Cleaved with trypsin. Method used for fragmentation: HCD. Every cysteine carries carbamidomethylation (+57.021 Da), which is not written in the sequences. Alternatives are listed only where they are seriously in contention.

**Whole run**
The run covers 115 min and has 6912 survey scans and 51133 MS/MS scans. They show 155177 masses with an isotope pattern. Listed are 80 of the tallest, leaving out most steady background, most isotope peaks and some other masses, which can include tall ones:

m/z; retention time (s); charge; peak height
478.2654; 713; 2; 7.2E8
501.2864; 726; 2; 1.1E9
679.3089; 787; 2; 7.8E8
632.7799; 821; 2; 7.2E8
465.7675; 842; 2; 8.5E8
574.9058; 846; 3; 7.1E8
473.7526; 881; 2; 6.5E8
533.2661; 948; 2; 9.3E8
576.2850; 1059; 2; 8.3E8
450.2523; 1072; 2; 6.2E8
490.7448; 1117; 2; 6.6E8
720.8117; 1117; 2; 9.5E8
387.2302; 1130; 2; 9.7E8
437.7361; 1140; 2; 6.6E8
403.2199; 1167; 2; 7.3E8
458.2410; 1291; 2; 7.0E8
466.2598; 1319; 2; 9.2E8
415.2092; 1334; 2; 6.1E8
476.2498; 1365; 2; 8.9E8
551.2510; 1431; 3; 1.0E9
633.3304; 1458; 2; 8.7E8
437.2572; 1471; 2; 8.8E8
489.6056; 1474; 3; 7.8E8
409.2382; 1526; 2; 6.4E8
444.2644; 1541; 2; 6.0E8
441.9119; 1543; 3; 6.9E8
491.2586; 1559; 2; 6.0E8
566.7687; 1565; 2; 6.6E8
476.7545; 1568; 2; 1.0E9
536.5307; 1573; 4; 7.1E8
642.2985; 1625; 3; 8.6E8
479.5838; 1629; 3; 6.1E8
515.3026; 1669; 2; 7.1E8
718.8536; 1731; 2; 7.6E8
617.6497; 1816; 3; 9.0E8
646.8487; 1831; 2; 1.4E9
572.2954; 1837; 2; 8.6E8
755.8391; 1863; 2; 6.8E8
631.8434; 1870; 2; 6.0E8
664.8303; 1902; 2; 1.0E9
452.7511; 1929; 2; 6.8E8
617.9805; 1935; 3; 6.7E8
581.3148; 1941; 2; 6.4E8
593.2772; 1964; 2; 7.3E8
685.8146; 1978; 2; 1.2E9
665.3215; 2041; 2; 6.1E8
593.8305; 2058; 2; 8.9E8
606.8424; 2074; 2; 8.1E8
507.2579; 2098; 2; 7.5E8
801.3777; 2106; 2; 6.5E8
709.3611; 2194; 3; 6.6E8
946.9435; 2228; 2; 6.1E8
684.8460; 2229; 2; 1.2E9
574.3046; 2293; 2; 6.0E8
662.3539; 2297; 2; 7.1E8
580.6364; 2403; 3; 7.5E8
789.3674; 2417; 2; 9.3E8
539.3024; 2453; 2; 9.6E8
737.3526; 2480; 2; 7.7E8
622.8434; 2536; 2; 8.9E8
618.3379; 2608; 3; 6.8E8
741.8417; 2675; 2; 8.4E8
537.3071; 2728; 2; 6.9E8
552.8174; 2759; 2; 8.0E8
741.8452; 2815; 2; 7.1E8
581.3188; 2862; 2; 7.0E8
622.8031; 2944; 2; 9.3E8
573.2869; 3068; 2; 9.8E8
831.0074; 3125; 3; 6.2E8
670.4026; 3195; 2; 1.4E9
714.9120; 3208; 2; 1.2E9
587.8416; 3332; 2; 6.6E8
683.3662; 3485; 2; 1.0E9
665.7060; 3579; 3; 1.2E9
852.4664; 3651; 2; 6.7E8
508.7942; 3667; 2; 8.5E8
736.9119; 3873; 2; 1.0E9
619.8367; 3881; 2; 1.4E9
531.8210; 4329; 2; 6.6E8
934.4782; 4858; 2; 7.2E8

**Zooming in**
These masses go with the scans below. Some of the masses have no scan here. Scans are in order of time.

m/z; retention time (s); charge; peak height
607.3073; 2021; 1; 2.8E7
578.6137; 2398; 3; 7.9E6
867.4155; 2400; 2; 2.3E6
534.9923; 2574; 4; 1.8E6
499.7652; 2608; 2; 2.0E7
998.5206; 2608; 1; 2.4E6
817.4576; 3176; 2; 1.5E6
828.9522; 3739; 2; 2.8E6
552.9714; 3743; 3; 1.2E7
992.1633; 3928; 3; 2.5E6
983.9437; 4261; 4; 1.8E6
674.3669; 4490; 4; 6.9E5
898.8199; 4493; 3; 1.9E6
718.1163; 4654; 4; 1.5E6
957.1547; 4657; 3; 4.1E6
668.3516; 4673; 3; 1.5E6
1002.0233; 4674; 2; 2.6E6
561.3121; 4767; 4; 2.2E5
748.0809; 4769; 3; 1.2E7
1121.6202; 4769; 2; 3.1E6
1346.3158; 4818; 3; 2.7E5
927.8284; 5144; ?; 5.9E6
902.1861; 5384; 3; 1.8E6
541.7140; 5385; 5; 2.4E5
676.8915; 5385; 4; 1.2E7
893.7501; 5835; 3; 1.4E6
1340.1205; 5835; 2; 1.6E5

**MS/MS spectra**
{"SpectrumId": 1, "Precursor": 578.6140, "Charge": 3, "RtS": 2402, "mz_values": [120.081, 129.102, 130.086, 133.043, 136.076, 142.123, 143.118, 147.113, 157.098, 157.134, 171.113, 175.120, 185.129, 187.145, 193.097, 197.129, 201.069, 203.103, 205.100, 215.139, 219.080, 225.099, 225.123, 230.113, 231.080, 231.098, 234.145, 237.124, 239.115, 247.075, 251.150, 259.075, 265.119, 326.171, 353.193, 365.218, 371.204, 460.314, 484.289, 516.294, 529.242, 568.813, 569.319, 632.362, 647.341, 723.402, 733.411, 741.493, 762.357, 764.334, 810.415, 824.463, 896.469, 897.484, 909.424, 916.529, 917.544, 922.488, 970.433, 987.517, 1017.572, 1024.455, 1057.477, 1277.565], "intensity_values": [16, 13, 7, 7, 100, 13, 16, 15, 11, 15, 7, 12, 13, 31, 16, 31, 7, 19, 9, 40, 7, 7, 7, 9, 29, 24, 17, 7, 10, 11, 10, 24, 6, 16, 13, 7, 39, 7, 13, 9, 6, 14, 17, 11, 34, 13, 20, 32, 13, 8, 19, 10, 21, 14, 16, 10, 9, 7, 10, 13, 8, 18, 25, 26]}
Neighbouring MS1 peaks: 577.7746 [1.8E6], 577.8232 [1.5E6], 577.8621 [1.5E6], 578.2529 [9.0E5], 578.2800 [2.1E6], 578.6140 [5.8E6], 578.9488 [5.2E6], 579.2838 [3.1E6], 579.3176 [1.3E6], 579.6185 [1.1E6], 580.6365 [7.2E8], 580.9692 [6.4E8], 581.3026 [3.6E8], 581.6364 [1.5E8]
Labelled peaks:
y1 +K: 147.113
y2 +S: 234.145
y3 +H: 371.204
y4 +I: 484.289
y6 +YY: 810.415
y8 +SC: 1057.477
y8^2: 529.242
y10 +GY: 1277.565
b2 +IT: 215.139
y1-H2O: 129.102
y1-NH3: 130.086
y3-H2O: 353.193
b2-H2O: 197.129
b3-H2O: 326.171
a2: 187.145
int IG-CO: 143.118
int IG: 171.113
int TE-CO: 203.103
int HS: 225.099
int TE: 231.098
int IH: 251.150
immonium C(cam): 133.043
immonium Y: 136.076
Proposed sequence: ITEIGYSCYYIHSK
Chance of being right: 99%
Other possibilities: none

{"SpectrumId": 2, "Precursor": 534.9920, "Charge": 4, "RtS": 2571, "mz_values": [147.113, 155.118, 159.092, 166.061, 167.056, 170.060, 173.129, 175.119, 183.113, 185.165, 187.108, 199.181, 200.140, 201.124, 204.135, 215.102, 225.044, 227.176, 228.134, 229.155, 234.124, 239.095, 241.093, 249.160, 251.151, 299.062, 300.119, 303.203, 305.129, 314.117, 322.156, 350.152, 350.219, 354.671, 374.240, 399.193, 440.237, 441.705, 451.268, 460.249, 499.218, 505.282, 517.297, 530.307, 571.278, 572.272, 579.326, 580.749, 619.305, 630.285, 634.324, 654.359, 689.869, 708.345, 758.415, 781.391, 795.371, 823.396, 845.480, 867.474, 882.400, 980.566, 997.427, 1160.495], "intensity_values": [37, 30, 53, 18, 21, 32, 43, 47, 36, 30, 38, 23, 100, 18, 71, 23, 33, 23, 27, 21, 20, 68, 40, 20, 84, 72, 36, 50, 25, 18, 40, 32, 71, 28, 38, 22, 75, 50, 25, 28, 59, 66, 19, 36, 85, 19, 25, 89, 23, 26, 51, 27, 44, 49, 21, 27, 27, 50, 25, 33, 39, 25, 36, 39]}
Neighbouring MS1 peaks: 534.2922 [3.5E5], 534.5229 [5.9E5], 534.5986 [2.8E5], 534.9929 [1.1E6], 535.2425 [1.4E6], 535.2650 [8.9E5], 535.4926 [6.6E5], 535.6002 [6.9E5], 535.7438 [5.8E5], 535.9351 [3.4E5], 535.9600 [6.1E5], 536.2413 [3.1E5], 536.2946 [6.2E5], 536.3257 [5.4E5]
Labelled peaks:
y1 +R: 175.119
y4 +GHA: 440.237
y5 +M: 571.278
y6 +H: 708.345
y6^2: 354.671
y7 +S: 795.371
y8 +S: 882.400
y8^2: 441.705
y9 +D: 997.427
y9^2: 499.218
y10 +Y: 1160.495
y10^2: 580.749
y11^2 +V: 630.285
b2 +WY: 350.152
a2: 322.156
immonium W: 159.092
Proposed sequence: WYICGPTVYDSSHMGHAR
Chance of being right: 99%
Other possibilities: none
Looks chimeric with: IHVTQEDFEMAVGK (3+), giving y1 147.113, y2 204.135, b2 251.151, y3 303.203, b3 350.219, y4 374.240, b4 451.268, y5 505.282, b5 579.326, y6 634.324, y7 781.391, b7 823.396

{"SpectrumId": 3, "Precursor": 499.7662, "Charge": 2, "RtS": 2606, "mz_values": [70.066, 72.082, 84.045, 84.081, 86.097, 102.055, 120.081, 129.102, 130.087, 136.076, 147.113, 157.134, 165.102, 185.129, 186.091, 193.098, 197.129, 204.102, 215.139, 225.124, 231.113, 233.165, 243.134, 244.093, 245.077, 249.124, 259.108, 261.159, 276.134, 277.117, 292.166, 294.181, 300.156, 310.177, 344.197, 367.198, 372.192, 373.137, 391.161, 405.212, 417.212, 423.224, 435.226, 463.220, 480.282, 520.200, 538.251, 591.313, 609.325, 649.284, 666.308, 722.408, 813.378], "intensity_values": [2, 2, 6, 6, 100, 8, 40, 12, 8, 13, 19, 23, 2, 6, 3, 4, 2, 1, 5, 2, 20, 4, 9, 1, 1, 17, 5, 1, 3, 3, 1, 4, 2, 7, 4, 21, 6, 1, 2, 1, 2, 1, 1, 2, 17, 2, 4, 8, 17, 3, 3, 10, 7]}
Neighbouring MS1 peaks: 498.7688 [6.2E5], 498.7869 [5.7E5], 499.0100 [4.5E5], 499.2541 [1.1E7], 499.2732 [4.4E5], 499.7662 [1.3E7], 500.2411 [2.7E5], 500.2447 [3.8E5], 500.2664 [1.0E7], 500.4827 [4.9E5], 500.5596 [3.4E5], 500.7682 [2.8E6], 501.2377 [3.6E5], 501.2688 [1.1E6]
Labelled peaks:
y1 +K: 147.113
y2 +Y: 310.177
y3 +G: 367.198
y4 +I: 480.282
y5 +E: 609.325
y6 +I: 722.408
b2 +EF: 277.117
y1-H2O: 129.102
y1-NH3: 130.087
y2-H2O: 292.166
y5-H2O: 591.313
b2-H2O: 259.108
b3-H2O: 372.192
a1: 102.055
a2: 249.124
int IE-CO: 215.139
int IE-H2O: 225.124
int FI-CO: 233.165
int IE: 243.134
int FI: 261.159
int EIG: 300.156
int EIGY: 463.220
immonium E-H2O: 84.045
immonium K-NH3: 84.081
immonium L/I: 86.097
immonium F: 120.081
immonium Y: 136.076
Proposed sequence: EFIEIGYK
Chance of being right: 99%
Other possibilities: none

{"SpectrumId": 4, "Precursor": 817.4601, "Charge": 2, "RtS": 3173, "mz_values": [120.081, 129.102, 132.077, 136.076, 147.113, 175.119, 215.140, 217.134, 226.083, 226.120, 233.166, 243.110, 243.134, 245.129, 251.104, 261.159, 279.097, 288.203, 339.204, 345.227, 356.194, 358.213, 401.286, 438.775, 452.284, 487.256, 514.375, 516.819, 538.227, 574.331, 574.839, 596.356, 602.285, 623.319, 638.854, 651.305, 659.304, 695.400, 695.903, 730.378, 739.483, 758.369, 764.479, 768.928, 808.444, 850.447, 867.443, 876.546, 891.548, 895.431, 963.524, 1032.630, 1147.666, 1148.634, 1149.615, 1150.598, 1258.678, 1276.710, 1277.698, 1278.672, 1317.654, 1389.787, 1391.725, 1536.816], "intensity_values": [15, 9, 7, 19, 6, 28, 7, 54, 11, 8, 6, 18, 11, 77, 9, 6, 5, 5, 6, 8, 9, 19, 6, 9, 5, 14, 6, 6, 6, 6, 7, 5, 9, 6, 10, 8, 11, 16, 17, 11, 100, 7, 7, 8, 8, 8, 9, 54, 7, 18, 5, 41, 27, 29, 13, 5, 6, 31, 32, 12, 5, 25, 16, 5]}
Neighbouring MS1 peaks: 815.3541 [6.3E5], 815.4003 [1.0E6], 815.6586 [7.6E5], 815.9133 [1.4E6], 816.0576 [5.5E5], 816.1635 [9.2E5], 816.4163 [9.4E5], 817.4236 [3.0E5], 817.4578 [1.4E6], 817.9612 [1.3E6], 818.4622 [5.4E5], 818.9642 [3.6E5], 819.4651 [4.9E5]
Labelled peaks:
y1 +R: 175.119
y2 +I: 288.203
y3 +L: 401.286
y4 +L: 514.375
y6 +PQ: 739.483
y7 +H: 876.546
y7^2: 438.775
y9 +GV: 1032.630
y9^2: 516.819
y10 +D: 1147.666
y10^2: 574.331
y11 +E: 1276.710
y11^2: 638.854
y12 +I: 1389.787
y12^2: 695.400
y13^2 +F: 768.928
b2 +PF: 245.129
b3 +I: 358.213
b4 +E: 487.256
b5 +D: 602.285
b6 +G: 659.304
b7 +V: 758.369
b8 +H: 895.431
y11-H2O: 1258.678
a2: 217.134
a7: 730.378
a8: 867.443
precursor-H2O^2: 808.444
int IE-CO: 215.140
int PQ: 226.120
int FI-CO: 233.166
int IE: 243.134
int FI: 261.159
int PQL: 339.204
int PQLL: 452.284
immonium F: 120.081
y12^2 13C: 695.903
Proposed sequence: PFIEDGVHPQLLIR
Chance of being right: 99%
Other possibilities: none

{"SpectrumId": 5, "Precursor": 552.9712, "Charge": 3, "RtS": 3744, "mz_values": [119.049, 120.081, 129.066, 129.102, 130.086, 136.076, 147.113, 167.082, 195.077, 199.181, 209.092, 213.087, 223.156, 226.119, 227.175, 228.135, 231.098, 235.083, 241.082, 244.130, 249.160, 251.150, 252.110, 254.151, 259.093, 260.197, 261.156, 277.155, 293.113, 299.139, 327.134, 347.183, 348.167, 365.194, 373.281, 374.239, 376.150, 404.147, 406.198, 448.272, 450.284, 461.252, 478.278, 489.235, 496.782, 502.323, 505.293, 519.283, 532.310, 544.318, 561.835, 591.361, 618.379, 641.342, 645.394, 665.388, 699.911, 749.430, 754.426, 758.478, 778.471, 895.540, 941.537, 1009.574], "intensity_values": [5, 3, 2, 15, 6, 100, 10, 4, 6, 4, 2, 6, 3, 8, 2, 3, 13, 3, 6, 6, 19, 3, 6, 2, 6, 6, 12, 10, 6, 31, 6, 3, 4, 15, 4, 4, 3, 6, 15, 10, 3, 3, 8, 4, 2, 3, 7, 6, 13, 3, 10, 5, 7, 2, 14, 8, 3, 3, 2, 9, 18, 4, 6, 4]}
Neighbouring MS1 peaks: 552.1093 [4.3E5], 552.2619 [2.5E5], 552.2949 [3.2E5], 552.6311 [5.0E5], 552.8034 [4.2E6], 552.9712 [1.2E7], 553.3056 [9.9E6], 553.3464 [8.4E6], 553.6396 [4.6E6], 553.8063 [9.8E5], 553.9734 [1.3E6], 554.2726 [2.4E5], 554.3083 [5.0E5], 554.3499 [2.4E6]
Labelled peaks:
y1 +K: 147.113
y2 +N: 261.156
y3 +L: 374.239
y5 +GT: 532.310
y6 +I: 645.394
y7 +L: 758.478
y8 +H: 895.540
y8^2: 448.272
y9 +N: 1009.574
y9^2: 505.293
y10^2 +L: 561.835
y11^2 +I: 618.379
y12^2 +Y: 699.911
b2 +EE: 259.093
y1-H2O: 129.102
y1-NH3: 130.086
y2-NH3: 244.130
y9-NH3^2: 496.782
b2-H2O: 241.082
b3-H2O: 404.147
a2: 231.098
int IL-CO: 199.181
int HL-CO: 223.156
int IL: 227.175
int LN: 228.135
int YI-CO: 249.160
int HL: 251.150
int NH: 252.110
int YI: 277.155
int EY: 293.113
int LNH: 365.194
int EYI: 406.198
int ILNH: 478.278
int EYIL: 519.283
immonium Y: 136.076
Proposed sequence: EEYILNHLIGTLNK
Chance of being right: 99%
Other possibilities: none

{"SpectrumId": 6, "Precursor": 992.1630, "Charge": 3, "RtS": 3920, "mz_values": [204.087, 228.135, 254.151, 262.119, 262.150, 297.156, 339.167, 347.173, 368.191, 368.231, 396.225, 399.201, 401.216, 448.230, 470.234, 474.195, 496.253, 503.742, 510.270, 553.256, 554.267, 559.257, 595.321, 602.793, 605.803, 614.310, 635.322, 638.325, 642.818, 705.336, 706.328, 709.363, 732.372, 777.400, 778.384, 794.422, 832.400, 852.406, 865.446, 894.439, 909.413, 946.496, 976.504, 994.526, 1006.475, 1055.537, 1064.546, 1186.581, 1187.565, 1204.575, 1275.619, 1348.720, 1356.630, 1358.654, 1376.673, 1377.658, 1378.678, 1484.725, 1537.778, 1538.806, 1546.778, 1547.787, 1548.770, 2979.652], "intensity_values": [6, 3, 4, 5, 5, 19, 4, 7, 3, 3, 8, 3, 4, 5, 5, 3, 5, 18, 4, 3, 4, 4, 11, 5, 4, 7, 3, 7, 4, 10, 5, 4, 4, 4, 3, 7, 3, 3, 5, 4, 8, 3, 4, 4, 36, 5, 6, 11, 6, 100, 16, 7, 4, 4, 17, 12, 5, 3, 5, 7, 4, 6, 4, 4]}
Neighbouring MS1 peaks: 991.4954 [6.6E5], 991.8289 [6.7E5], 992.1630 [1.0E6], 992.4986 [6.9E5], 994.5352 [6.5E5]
Labelled peaks:
y2 +SR: 262.150
y3 +W: 448.230
y6 +GAE: 705.336
y7 +F: 852.406
y8 +G: 909.413
y9 +P: 1006.475
y9^2: 503.742
y10^2 +T: 554.267
y11 +P: 1204.575
y11^2: 602.793
y12 +A: 1275.619
y13 +T: 1376.673
y15 +GL: 1546.778
b3 +AQP: 297.156
b4 +A: 368.191
b5 +Q: 496.253
b6 +V: 595.321
b7 +N: 709.363
b9 +QG: 894.439
b11 +VA: 1064.546
y4-H2O: 559.257
y11-H2O: 1186.581
y11-NH3: 1187.565
y13-H2O: 1358.654
y27-NH3^2: 1378.678
b10-NH3: 976.504
int QV: 228.135
int NF: 262.119
int PAQV: 396.225
int VNQG: 399.201
int QVNQ: 470.234
int PAQVN: 510.270
int PAQVNQ: 638.325
y15 13C: 1547.787
Proposed sequence: AQPAQVNQGVATNFGLTAPTPGFGAEWSR via the M+2 peak
Chance of being right: 80%
Other possibilities: AQPAQVNQGVATN[Deamidated]FGLTAPTPGFGAEWSR via the M+1 peak, 20%
Deamidation and a 13C precursor both add about 1 Da.

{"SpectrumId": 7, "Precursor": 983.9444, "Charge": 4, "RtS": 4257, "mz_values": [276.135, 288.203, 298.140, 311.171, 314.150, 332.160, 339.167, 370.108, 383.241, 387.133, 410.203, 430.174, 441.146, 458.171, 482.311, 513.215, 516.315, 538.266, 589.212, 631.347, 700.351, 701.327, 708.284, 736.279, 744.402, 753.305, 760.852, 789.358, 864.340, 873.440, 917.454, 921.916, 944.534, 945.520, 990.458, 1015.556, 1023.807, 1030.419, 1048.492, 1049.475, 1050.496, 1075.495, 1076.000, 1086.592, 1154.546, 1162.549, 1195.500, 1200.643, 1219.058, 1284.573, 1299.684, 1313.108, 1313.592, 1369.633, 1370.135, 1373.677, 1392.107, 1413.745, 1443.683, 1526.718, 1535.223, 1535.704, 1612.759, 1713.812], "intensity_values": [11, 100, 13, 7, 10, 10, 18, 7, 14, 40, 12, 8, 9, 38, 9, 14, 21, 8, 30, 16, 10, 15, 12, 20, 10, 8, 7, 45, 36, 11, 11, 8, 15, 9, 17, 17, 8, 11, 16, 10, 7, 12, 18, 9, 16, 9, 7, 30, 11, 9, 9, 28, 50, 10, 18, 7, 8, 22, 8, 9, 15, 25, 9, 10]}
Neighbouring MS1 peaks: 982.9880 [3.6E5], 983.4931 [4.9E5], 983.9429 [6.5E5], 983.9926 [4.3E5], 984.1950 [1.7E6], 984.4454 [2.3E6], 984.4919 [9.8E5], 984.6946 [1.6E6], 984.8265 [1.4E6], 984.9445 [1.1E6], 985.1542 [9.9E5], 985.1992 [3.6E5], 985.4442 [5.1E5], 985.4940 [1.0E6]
Labelled peaks:
y2 +IR: 288.203
y4 +ID: 516.315
y5 +D: 631.347
y13: 1612.759
y14 +T: 1713.812
y15^2 +E: 921.916
y16^2 +H: 990.458
y18^2 +GI: 1075.495
y20^2 +SA: 1154.546
y21^2 +E: 1219.058
y22^2 +M: 1284.573
y23^2 +G: 1313.108
y24^2 +L: 1369.633
y27^2 +PSF: 1535.223
y27^3: 1023.807
b3 +CPE: 387.133
b4 +A: 458.171
b5 +M: 589.212
b6 +F: 736.279
b7 +Q: 864.340
b10 +PSF: 1195.500
y8-H2O: 1048.492
y8-NH3: 1049.475
y9-NH3: 1162.549
y12-NH3: 1526.718
b9-H2O: 1030.419
a4: 430.174
a6: 708.284
int FQ: 276.135
int PEA: 298.140
int PSF-H2O: 314.150
int PSF: 332.160
y18^2 13C: 1076.000
y24^2 13C: 1370.135
Proposed sequence: CPEAMFQPSFLGMESAGIHETS[Dehydrated]YNSIM[Oxidation]KCDIDIR
Chance of being right: 35%
Other possibilities: CPEAMFQPSFLGMESAGIHETSYNS[Dehydrated]IM[Oxidation]KCDIDIR, 25%; CPEAMFQPSFLGMESAGIHETSYNSIM[Oxidation]KCD[Dehydrated]IDIR, 15%
Positional isomers that this scan does not fully resolve.

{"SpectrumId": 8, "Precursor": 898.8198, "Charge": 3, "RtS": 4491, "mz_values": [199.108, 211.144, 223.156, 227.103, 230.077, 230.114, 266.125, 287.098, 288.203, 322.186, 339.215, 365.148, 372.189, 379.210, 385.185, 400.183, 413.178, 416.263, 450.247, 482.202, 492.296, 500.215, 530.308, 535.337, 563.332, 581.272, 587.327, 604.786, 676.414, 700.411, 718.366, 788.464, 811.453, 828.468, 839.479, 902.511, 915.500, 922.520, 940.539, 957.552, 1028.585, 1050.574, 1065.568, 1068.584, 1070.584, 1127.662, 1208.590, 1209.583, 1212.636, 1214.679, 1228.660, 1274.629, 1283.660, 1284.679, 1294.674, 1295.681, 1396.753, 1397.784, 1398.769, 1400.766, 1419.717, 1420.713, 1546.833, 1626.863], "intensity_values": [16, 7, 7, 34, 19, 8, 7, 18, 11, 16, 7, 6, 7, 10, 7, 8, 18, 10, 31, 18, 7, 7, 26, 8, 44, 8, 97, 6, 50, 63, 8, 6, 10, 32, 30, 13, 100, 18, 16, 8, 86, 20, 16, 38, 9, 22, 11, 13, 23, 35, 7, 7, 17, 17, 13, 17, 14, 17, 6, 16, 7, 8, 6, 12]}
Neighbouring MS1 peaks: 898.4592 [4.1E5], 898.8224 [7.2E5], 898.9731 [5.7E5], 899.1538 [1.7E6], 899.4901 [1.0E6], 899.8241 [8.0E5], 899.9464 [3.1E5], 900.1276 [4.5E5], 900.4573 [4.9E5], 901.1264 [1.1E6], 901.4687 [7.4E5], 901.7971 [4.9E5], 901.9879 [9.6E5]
Labelled peaks:
y2 +LR: 288.203
y3 +Q: 416.263
y4 +N: 530.308
y5 +G: 587.327
y6 +I: 700.411
y7 +Q: 828.468
y8 +S: 915.500
y9 +L: 1028.585
y10 +V: 1127.662
y11 +S: 1214.679
y12 +W: 1400.766
y14 +PE: 1626.863
b3 +ALH: 322.186
b4 +Q: 450.247
b5 +I: 563.332
b6 +I: 676.414
b7 +Y: 839.479
b9 +TQ: 1068.584
b11 +PE: 1294.674
b8-H2O: 922.520
b9-H2O: 1050.574
a5: 535.337
int PE-CO: 199.108
int PE: 227.103
int TQ: 230.114
int HQ: 266.125
int LHQ: 379.210
int LHQI: 492.296
int PEWS: 500.215
b11 13C: 1295.681
Proposed sequence: ALHQIIYTQPEWSVLSQIGNQLR
Chance of being right: 99%
Other possibilities: none

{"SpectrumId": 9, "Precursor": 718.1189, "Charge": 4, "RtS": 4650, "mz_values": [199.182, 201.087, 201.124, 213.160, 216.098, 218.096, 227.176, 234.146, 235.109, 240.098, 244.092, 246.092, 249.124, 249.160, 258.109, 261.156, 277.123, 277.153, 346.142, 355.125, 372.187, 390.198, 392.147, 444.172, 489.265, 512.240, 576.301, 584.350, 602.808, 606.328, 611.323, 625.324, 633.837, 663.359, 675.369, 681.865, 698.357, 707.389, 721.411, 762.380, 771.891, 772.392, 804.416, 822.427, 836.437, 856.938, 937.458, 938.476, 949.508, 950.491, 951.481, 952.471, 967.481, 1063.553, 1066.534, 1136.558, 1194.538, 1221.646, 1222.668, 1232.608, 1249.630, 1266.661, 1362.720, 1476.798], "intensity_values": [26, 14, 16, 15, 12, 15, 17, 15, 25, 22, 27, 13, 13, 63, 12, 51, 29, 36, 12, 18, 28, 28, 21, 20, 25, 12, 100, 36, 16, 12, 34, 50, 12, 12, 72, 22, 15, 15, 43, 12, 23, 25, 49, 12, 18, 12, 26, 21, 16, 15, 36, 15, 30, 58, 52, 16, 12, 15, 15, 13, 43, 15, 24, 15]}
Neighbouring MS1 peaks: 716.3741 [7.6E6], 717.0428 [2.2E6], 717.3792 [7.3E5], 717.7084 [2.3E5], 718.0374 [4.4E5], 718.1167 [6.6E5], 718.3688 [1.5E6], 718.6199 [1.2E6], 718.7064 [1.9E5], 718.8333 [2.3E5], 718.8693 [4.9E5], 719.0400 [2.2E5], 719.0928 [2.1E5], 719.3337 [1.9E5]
Labelled peaks:
y2 +NK: 261.156
y3 +E: 390.198
y4 +V: 489.265
y5 +S: 576.301
y6 +V: 675.369
y7 +E: 804.416
y8 +F: 951.481
b2 +IL: 227.176
b5 +NQH: 606.328
b6 +T: 707.389
b8 +LE: 949.508
b9 +N: 1063.553
b10 +W: 1249.630
b10^2: 625.324
b11 +L: 1362.720
b11^2: 681.865
y3-H2O: 372.187
y16-NH3^2: 952.471
b10-NH3: 1232.608
a2: 199.182
a10: 1221.646
int AE: 201.087
int EN-CO: 216.098
int EQ-H2O: 240.098
int EN: 244.092
int EQ: 258.109
int DFE: 392.147
int AEQD: 444.172
Proposed sequence: ILNQHTLENWLLAEQDFEVSVENK
Chance of being right: 99%
Other possibilities: none

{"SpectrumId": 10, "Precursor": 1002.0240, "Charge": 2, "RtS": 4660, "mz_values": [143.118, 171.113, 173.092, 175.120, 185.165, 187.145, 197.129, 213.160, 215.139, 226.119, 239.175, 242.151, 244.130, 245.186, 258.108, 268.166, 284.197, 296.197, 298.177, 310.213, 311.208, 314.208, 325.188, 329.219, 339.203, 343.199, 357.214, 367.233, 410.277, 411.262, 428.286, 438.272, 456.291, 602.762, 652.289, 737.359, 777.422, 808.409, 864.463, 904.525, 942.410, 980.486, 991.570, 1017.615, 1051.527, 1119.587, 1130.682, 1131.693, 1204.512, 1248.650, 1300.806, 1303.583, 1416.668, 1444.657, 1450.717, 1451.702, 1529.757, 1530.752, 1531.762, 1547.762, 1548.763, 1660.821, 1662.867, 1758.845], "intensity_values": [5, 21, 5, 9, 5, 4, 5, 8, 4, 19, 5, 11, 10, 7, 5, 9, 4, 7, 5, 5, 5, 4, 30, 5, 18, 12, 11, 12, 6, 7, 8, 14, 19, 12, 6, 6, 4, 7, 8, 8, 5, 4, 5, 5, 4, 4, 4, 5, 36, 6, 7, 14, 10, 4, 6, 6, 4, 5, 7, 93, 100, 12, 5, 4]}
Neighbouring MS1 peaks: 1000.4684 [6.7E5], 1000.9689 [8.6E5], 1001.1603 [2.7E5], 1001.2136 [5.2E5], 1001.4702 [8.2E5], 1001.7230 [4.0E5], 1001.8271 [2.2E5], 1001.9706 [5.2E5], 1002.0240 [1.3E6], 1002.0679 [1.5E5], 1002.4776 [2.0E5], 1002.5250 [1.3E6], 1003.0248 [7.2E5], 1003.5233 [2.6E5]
Labelled peaks:
y2 +LI: 245.186
y10: 1248.650
y12 +SD: 1450.717
y13 +P: 1547.762
y14 +L: 1660.821
b2 +VA: 171.113
b3 +A: 242.151
b4 +T: 343.199
b16: 1758.845
y13-H2O: 1529.757
y13-NH3: 1530.752
b4-H2O: 325.188
b5-H2O: 438.272
a2: 143.118
int AAT-H2O: 226.119
int AAT: 244.130
int LPS: 298.177
int AATL: 357.214
y13-NH3 13C: 1531.762
y13 13C: 1548.763
Proposed sequence: VAATLPSDEELRDFDVLI
Chance of being right: 90%
Other possibilities: none

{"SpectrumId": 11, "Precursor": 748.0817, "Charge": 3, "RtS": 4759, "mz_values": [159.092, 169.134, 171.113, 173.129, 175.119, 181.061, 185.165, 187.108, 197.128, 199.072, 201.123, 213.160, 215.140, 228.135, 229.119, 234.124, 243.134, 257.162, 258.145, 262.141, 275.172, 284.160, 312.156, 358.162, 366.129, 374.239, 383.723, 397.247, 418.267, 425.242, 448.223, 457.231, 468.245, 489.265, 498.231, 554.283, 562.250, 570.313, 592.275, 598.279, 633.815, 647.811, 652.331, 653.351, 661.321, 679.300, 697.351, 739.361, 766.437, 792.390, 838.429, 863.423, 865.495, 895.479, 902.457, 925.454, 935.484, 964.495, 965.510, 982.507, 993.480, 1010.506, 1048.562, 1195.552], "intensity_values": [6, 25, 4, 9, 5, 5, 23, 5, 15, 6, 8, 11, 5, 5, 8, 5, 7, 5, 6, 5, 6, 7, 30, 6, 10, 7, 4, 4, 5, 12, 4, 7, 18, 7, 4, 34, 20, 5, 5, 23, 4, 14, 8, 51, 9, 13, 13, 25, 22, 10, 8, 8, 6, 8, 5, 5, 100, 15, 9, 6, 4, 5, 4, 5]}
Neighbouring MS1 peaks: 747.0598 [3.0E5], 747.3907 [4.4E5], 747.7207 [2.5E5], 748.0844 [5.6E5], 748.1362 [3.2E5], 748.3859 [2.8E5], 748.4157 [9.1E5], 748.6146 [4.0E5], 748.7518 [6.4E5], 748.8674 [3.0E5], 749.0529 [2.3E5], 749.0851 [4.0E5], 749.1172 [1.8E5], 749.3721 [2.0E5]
Labelled peaks:
y2 +QK: 275.172
y3 +V: 374.239
y4 +D: 489.265
y5 +Y: 652.331
y6 +S: 739.361
y7 +V: 838.429
y8 +P: 935.484
y8^2: 468.245
y9 +I: 1048.562
b2 +LV: 213.160
b7: 766.437
b8 +V: 865.495
y2-H2O: 257.162
y2-NH3: 258.145
a2: 185.165
int PVS: 284.160
int PVD: 312.156
int DLE: 358.162
int SYD: 366.129
int SIPV: 397.247
int PVDL: 425.242
int VDLE: 457.231
int PVDLE: 554.283
int PVSYD: 562.250
int PVDLEV: 653.351
int PVSYDV: 661.321
Proposed sequence: LVPVDLEVIESIPVSYDVQK
Chance of being right: 98%
Other possibilities: none
Looks chimeric with: SLTGHNHFVSDVVISSDGQFALSGSWDK (4+), giving b2 201.123, y2 262.141, y3 448.223, y5 592.275, y6 679.300, y7 792.390, y8 863.423, b11 1195.552

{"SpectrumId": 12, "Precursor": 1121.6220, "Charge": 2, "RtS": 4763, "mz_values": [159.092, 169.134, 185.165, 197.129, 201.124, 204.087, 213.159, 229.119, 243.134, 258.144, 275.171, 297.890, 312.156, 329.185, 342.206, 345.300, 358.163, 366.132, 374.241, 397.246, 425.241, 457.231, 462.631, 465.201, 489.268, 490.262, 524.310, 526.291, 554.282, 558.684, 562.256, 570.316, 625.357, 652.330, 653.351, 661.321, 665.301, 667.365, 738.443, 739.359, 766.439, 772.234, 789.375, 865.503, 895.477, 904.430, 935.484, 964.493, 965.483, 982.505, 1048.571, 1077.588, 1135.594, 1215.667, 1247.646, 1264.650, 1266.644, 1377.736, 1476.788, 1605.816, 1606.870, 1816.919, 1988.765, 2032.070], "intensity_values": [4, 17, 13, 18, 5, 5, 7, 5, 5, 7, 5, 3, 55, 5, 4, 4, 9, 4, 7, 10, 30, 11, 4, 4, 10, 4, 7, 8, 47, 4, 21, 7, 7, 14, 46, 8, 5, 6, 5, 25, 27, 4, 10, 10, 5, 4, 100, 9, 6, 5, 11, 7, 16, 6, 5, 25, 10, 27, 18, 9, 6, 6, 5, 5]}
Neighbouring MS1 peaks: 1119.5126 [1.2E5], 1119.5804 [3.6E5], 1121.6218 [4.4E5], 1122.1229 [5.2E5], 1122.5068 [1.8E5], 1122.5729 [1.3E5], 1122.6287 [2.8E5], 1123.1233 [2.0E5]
The same neutral mass as scan 11, in a different charge state and at about the same time. Shared peaks include scan 11's b8, y2, y3, y4, y5, y6, y8 and y9.
Labelled peaks:
y2 +QK: 275.171
y3 +V: 374.241
y4 +D: 489.268
y5 +Y: 652.330
y6 +S: 739.359
y8 +PV: 935.484
y9 +I: 1048.571
y10 +S: 1135.594
y11 +E: 1264.650
y12 +I: 1377.736
y13 +V: 1476.788
y14 +E: 1605.816
b2 +LV: 213.159
b5 +PVD: 524.310
b7 +LE: 766.439
b8 +V: 865.503
y2-NH3: 258.144
y16-NH3: 1816.919
a2: 185.165
a7: 738.443
int VP-CO: 169.134
int VP: 197.129
int SI: 201.124
int DL: 229.119
int LE: 243.134
int PVD: 312.156
int DLE: 358.163
int SYD: 366.132
int SIPV: 397.246
int PVDL: 425.241
int VDLE: 457.231
int VSYD: 465.201
int PVDLE: 554.282
int PVDLEV: 653.351
int PVSYDV: 661.321
Proposed sequence: LVPVDLEVIESIPVSYDVQK
Chance of being right: 99%
Other possibilities: none

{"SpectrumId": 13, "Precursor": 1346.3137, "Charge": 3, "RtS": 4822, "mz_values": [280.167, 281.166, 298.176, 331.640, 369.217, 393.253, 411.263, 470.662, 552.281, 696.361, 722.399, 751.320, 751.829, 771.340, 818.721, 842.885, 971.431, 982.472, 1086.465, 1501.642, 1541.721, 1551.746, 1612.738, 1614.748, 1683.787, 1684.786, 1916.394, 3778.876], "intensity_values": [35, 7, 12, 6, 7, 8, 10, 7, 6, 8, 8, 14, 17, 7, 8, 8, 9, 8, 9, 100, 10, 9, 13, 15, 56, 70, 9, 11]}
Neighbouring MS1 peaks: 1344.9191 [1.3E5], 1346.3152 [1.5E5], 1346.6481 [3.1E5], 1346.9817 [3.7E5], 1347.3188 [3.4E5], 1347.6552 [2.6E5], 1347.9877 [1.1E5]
Labelled peaks:
y8: 971.431
y9 +D: 1086.465
y13: 1501.642
y13^2: 751.320
y14 +L: 1614.748
b13: 1541.721
b14 +A: 1612.738
b15 +A: 1683.787
b18-NH3^2: 982.472
int PVT-H2O: 280.167
int PVT: 298.176
int APVT: 369.217
int PVTI: 411.263
b15 13C: 1684.786
Proposed sequence: LEGAFIGHYFNYEAAPVTIVETLPGNFDSCTNAYQK
Chance of being right: 60%
Other possibilities: none

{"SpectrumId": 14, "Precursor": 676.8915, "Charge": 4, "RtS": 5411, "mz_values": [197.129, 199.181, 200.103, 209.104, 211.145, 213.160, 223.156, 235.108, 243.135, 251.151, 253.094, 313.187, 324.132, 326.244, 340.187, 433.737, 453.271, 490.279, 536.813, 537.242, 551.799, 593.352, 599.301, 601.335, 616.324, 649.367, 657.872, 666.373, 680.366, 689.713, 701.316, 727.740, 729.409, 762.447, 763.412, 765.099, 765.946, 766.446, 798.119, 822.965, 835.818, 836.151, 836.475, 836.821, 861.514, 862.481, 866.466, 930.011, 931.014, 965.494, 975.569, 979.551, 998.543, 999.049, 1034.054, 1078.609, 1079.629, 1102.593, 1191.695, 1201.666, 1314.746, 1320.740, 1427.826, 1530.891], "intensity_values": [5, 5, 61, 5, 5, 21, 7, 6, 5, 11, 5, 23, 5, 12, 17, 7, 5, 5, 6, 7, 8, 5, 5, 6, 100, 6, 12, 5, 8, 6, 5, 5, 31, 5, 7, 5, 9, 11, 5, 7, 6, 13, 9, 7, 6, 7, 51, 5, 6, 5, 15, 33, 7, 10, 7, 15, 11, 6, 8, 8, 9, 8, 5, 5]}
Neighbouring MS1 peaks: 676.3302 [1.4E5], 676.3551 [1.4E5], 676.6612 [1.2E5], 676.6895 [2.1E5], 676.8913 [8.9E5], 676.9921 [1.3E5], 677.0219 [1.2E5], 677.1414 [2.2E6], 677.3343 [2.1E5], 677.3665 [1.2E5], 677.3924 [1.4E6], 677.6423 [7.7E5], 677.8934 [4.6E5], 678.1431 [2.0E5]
Labelled peaks:
y5: 616.324
y6 +L: 729.409
y7 +H: 866.466
y7^2: 433.737
y8 +L: 979.551
y8^2: 490.279
y9 +V: 1078.609
y10 +I: 1191.695
y11 +E: 1320.740
y13 +PL: 1530.891
y13^2: 765.946
y14^2 +N: 822.965
y16^2 +DV: 930.011
y17^2 +H: 998.543
y18^2 +A: 1034.054
y18^3: 689.713
y20^3 +LI: 765.099
y21^3 +V: 798.119
y22^3 +L: 835.818
b2 +AQ: 200.103
b3 +L: 313.187
y5-NH3: 599.301
int AH: 209.104
int PL: 211.145
int LV: 213.160
int LH-CO: 223.156
int LE: 243.135
int LH: 251.151
int HD: 253.094
int AHD: 324.132
int LVL: 326.244
int PLE: 340.187
int PLEI: 453.271
y13^2 13C: 766.446
y22^3 13C: 836.151
y17^2 13C: 999.049
Proposed sequence: AQLVLIAHDVNPLEIVLHLPALCR
Chance of being right: 99%
Other possibilities: none

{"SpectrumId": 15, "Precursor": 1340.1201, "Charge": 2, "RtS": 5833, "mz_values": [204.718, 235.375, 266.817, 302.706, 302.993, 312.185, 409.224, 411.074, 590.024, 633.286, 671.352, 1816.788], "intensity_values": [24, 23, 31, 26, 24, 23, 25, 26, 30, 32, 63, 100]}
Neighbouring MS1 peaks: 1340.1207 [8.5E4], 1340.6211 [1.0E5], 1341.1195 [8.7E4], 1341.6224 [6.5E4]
Labelled peaks:
y3 +FSR: 409.224
y5 +YV: 671.352
y14: 1816.788
b6-H2O: 633.286
Proposed sequence: YSITDALVYQFEDNSFDYVFSR
Chance of being right: 60%
Other possibilities: none

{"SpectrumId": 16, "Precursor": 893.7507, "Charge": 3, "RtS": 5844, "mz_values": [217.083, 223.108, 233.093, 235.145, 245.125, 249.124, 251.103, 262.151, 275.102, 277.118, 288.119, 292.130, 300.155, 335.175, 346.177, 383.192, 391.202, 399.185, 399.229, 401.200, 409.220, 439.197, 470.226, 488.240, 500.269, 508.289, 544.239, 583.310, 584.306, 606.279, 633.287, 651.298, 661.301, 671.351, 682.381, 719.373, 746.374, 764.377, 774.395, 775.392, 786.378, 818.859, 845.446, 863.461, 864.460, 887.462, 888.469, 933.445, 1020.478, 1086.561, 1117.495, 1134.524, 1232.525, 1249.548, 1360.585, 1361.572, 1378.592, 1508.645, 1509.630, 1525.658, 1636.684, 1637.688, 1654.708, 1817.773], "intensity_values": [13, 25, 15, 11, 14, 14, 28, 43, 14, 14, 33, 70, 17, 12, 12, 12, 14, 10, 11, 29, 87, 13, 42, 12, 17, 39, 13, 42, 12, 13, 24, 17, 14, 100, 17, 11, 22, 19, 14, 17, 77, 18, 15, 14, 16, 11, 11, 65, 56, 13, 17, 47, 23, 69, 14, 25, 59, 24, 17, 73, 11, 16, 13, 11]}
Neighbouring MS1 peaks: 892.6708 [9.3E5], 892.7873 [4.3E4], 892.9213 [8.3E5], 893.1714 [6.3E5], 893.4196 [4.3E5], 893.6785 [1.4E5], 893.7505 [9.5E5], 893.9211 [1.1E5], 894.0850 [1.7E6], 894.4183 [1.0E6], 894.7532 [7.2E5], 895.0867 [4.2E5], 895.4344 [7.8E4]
Labelled peaks:
y2 +SR: 262.151
y3 +F: 409.220
y4 +V: 508.289
y5 +Y: 671.351
y6 +D: 786.378
y7 +F: 933.445
y8 +S: 1020.478
y9 +N: 1134.524
y10 +D: 1249.548
y11 +E: 1378.592
y12 +F: 1525.658
b2 +YS: 251.103
b6: 651.298
b7 +L: 764.377
y2-NH3: 245.125
y9-NH3: 1117.495
y10-NH3: 1232.525
y11-H2O: 1360.585
y11-NH3: 1361.572
y12-NH3: 1508.645
y13-NH3: 1636.684
b2-H2O: 233.093
b3-H2O: 346.177
b6-H2O: 633.287
b7-H2O: 746.374
b8-H2O: 845.446
a2: 223.108
int TD: 217.083
int FE-CO: 249.124
int FE: 277.118
int TDA: 288.119
int YQ: 292.130
int DAL: 300.155
int YQF: 439.197
y13-NH3 13C: 1637.688
Proposed sequence: YSITDALVYQFEDNSFDYVFSR
Chance of being right: 99%
Other possibilities: none
Looks chimeric with: EALSTYDSVDDDVLQSYSEYSLAQLIYYGMK (4+), giving y3 335.175, b4 401.200, y5 661.301, y9 1086.561

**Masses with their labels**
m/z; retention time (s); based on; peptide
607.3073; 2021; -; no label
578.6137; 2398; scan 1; ITEIGYSCYYIHSK
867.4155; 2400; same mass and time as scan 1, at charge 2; ITEIGYSCYYIHSK
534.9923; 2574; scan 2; WYICGPTVYDSSHMGHAR
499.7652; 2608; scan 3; EFIEIGYK
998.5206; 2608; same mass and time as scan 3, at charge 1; EFIEIGYK
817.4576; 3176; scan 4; PFIEDGVHPQLLIR
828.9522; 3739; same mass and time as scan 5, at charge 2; EEYILNHLIGTLNK
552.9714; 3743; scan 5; EEYILNHLIGTLNK
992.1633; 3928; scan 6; AQPAQVNQGVATNFGLTAPTPGFGAEWSR via the M+2 peak (uncertain)
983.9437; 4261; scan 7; CPEAMFQPSFLGMESAGIHETS[Dehydrated]YNSIM[Oxidation]KCDIDIR (only a guess)
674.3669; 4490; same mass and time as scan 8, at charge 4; ALHQIIYTQPEWSVLSQIGNQLR
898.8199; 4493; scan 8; ALHQIIYTQPEWSVLSQIGNQLR
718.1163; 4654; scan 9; ILNQHTLENWLLAEQDFEVSVENK
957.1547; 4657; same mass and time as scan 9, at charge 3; ILNQHTLENWLLAEQDFEVSVENK
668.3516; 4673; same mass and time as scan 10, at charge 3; VAATLPSDEELRDFDVLI
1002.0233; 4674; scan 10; VAATLPSDEELRDFDVLI
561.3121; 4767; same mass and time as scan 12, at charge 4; LVPVDLEVIESIPVSYDVQK
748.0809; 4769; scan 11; LVPVDLEVIESIPVSYDVQK
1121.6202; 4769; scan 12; LVPVDLEVIESIPVSYDVQK
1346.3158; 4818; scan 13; LEGAFIGHYFNYEAAPVTIVETLPGNFDSCTNAYQK (uncertain)
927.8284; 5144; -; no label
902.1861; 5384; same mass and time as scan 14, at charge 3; AQLVLIAHDVNPLEIVLHLPALCR
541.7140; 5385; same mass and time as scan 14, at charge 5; AQLVLIAHDVNPLEIVLHLPALCR
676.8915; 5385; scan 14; AQLVLIAHDVNPLEIVLHLPALCR
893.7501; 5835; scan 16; YSITDALVYQFEDNSFDYVFSR
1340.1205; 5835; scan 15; YSITDALVYQFEDNSFDYVFSR (uncertain)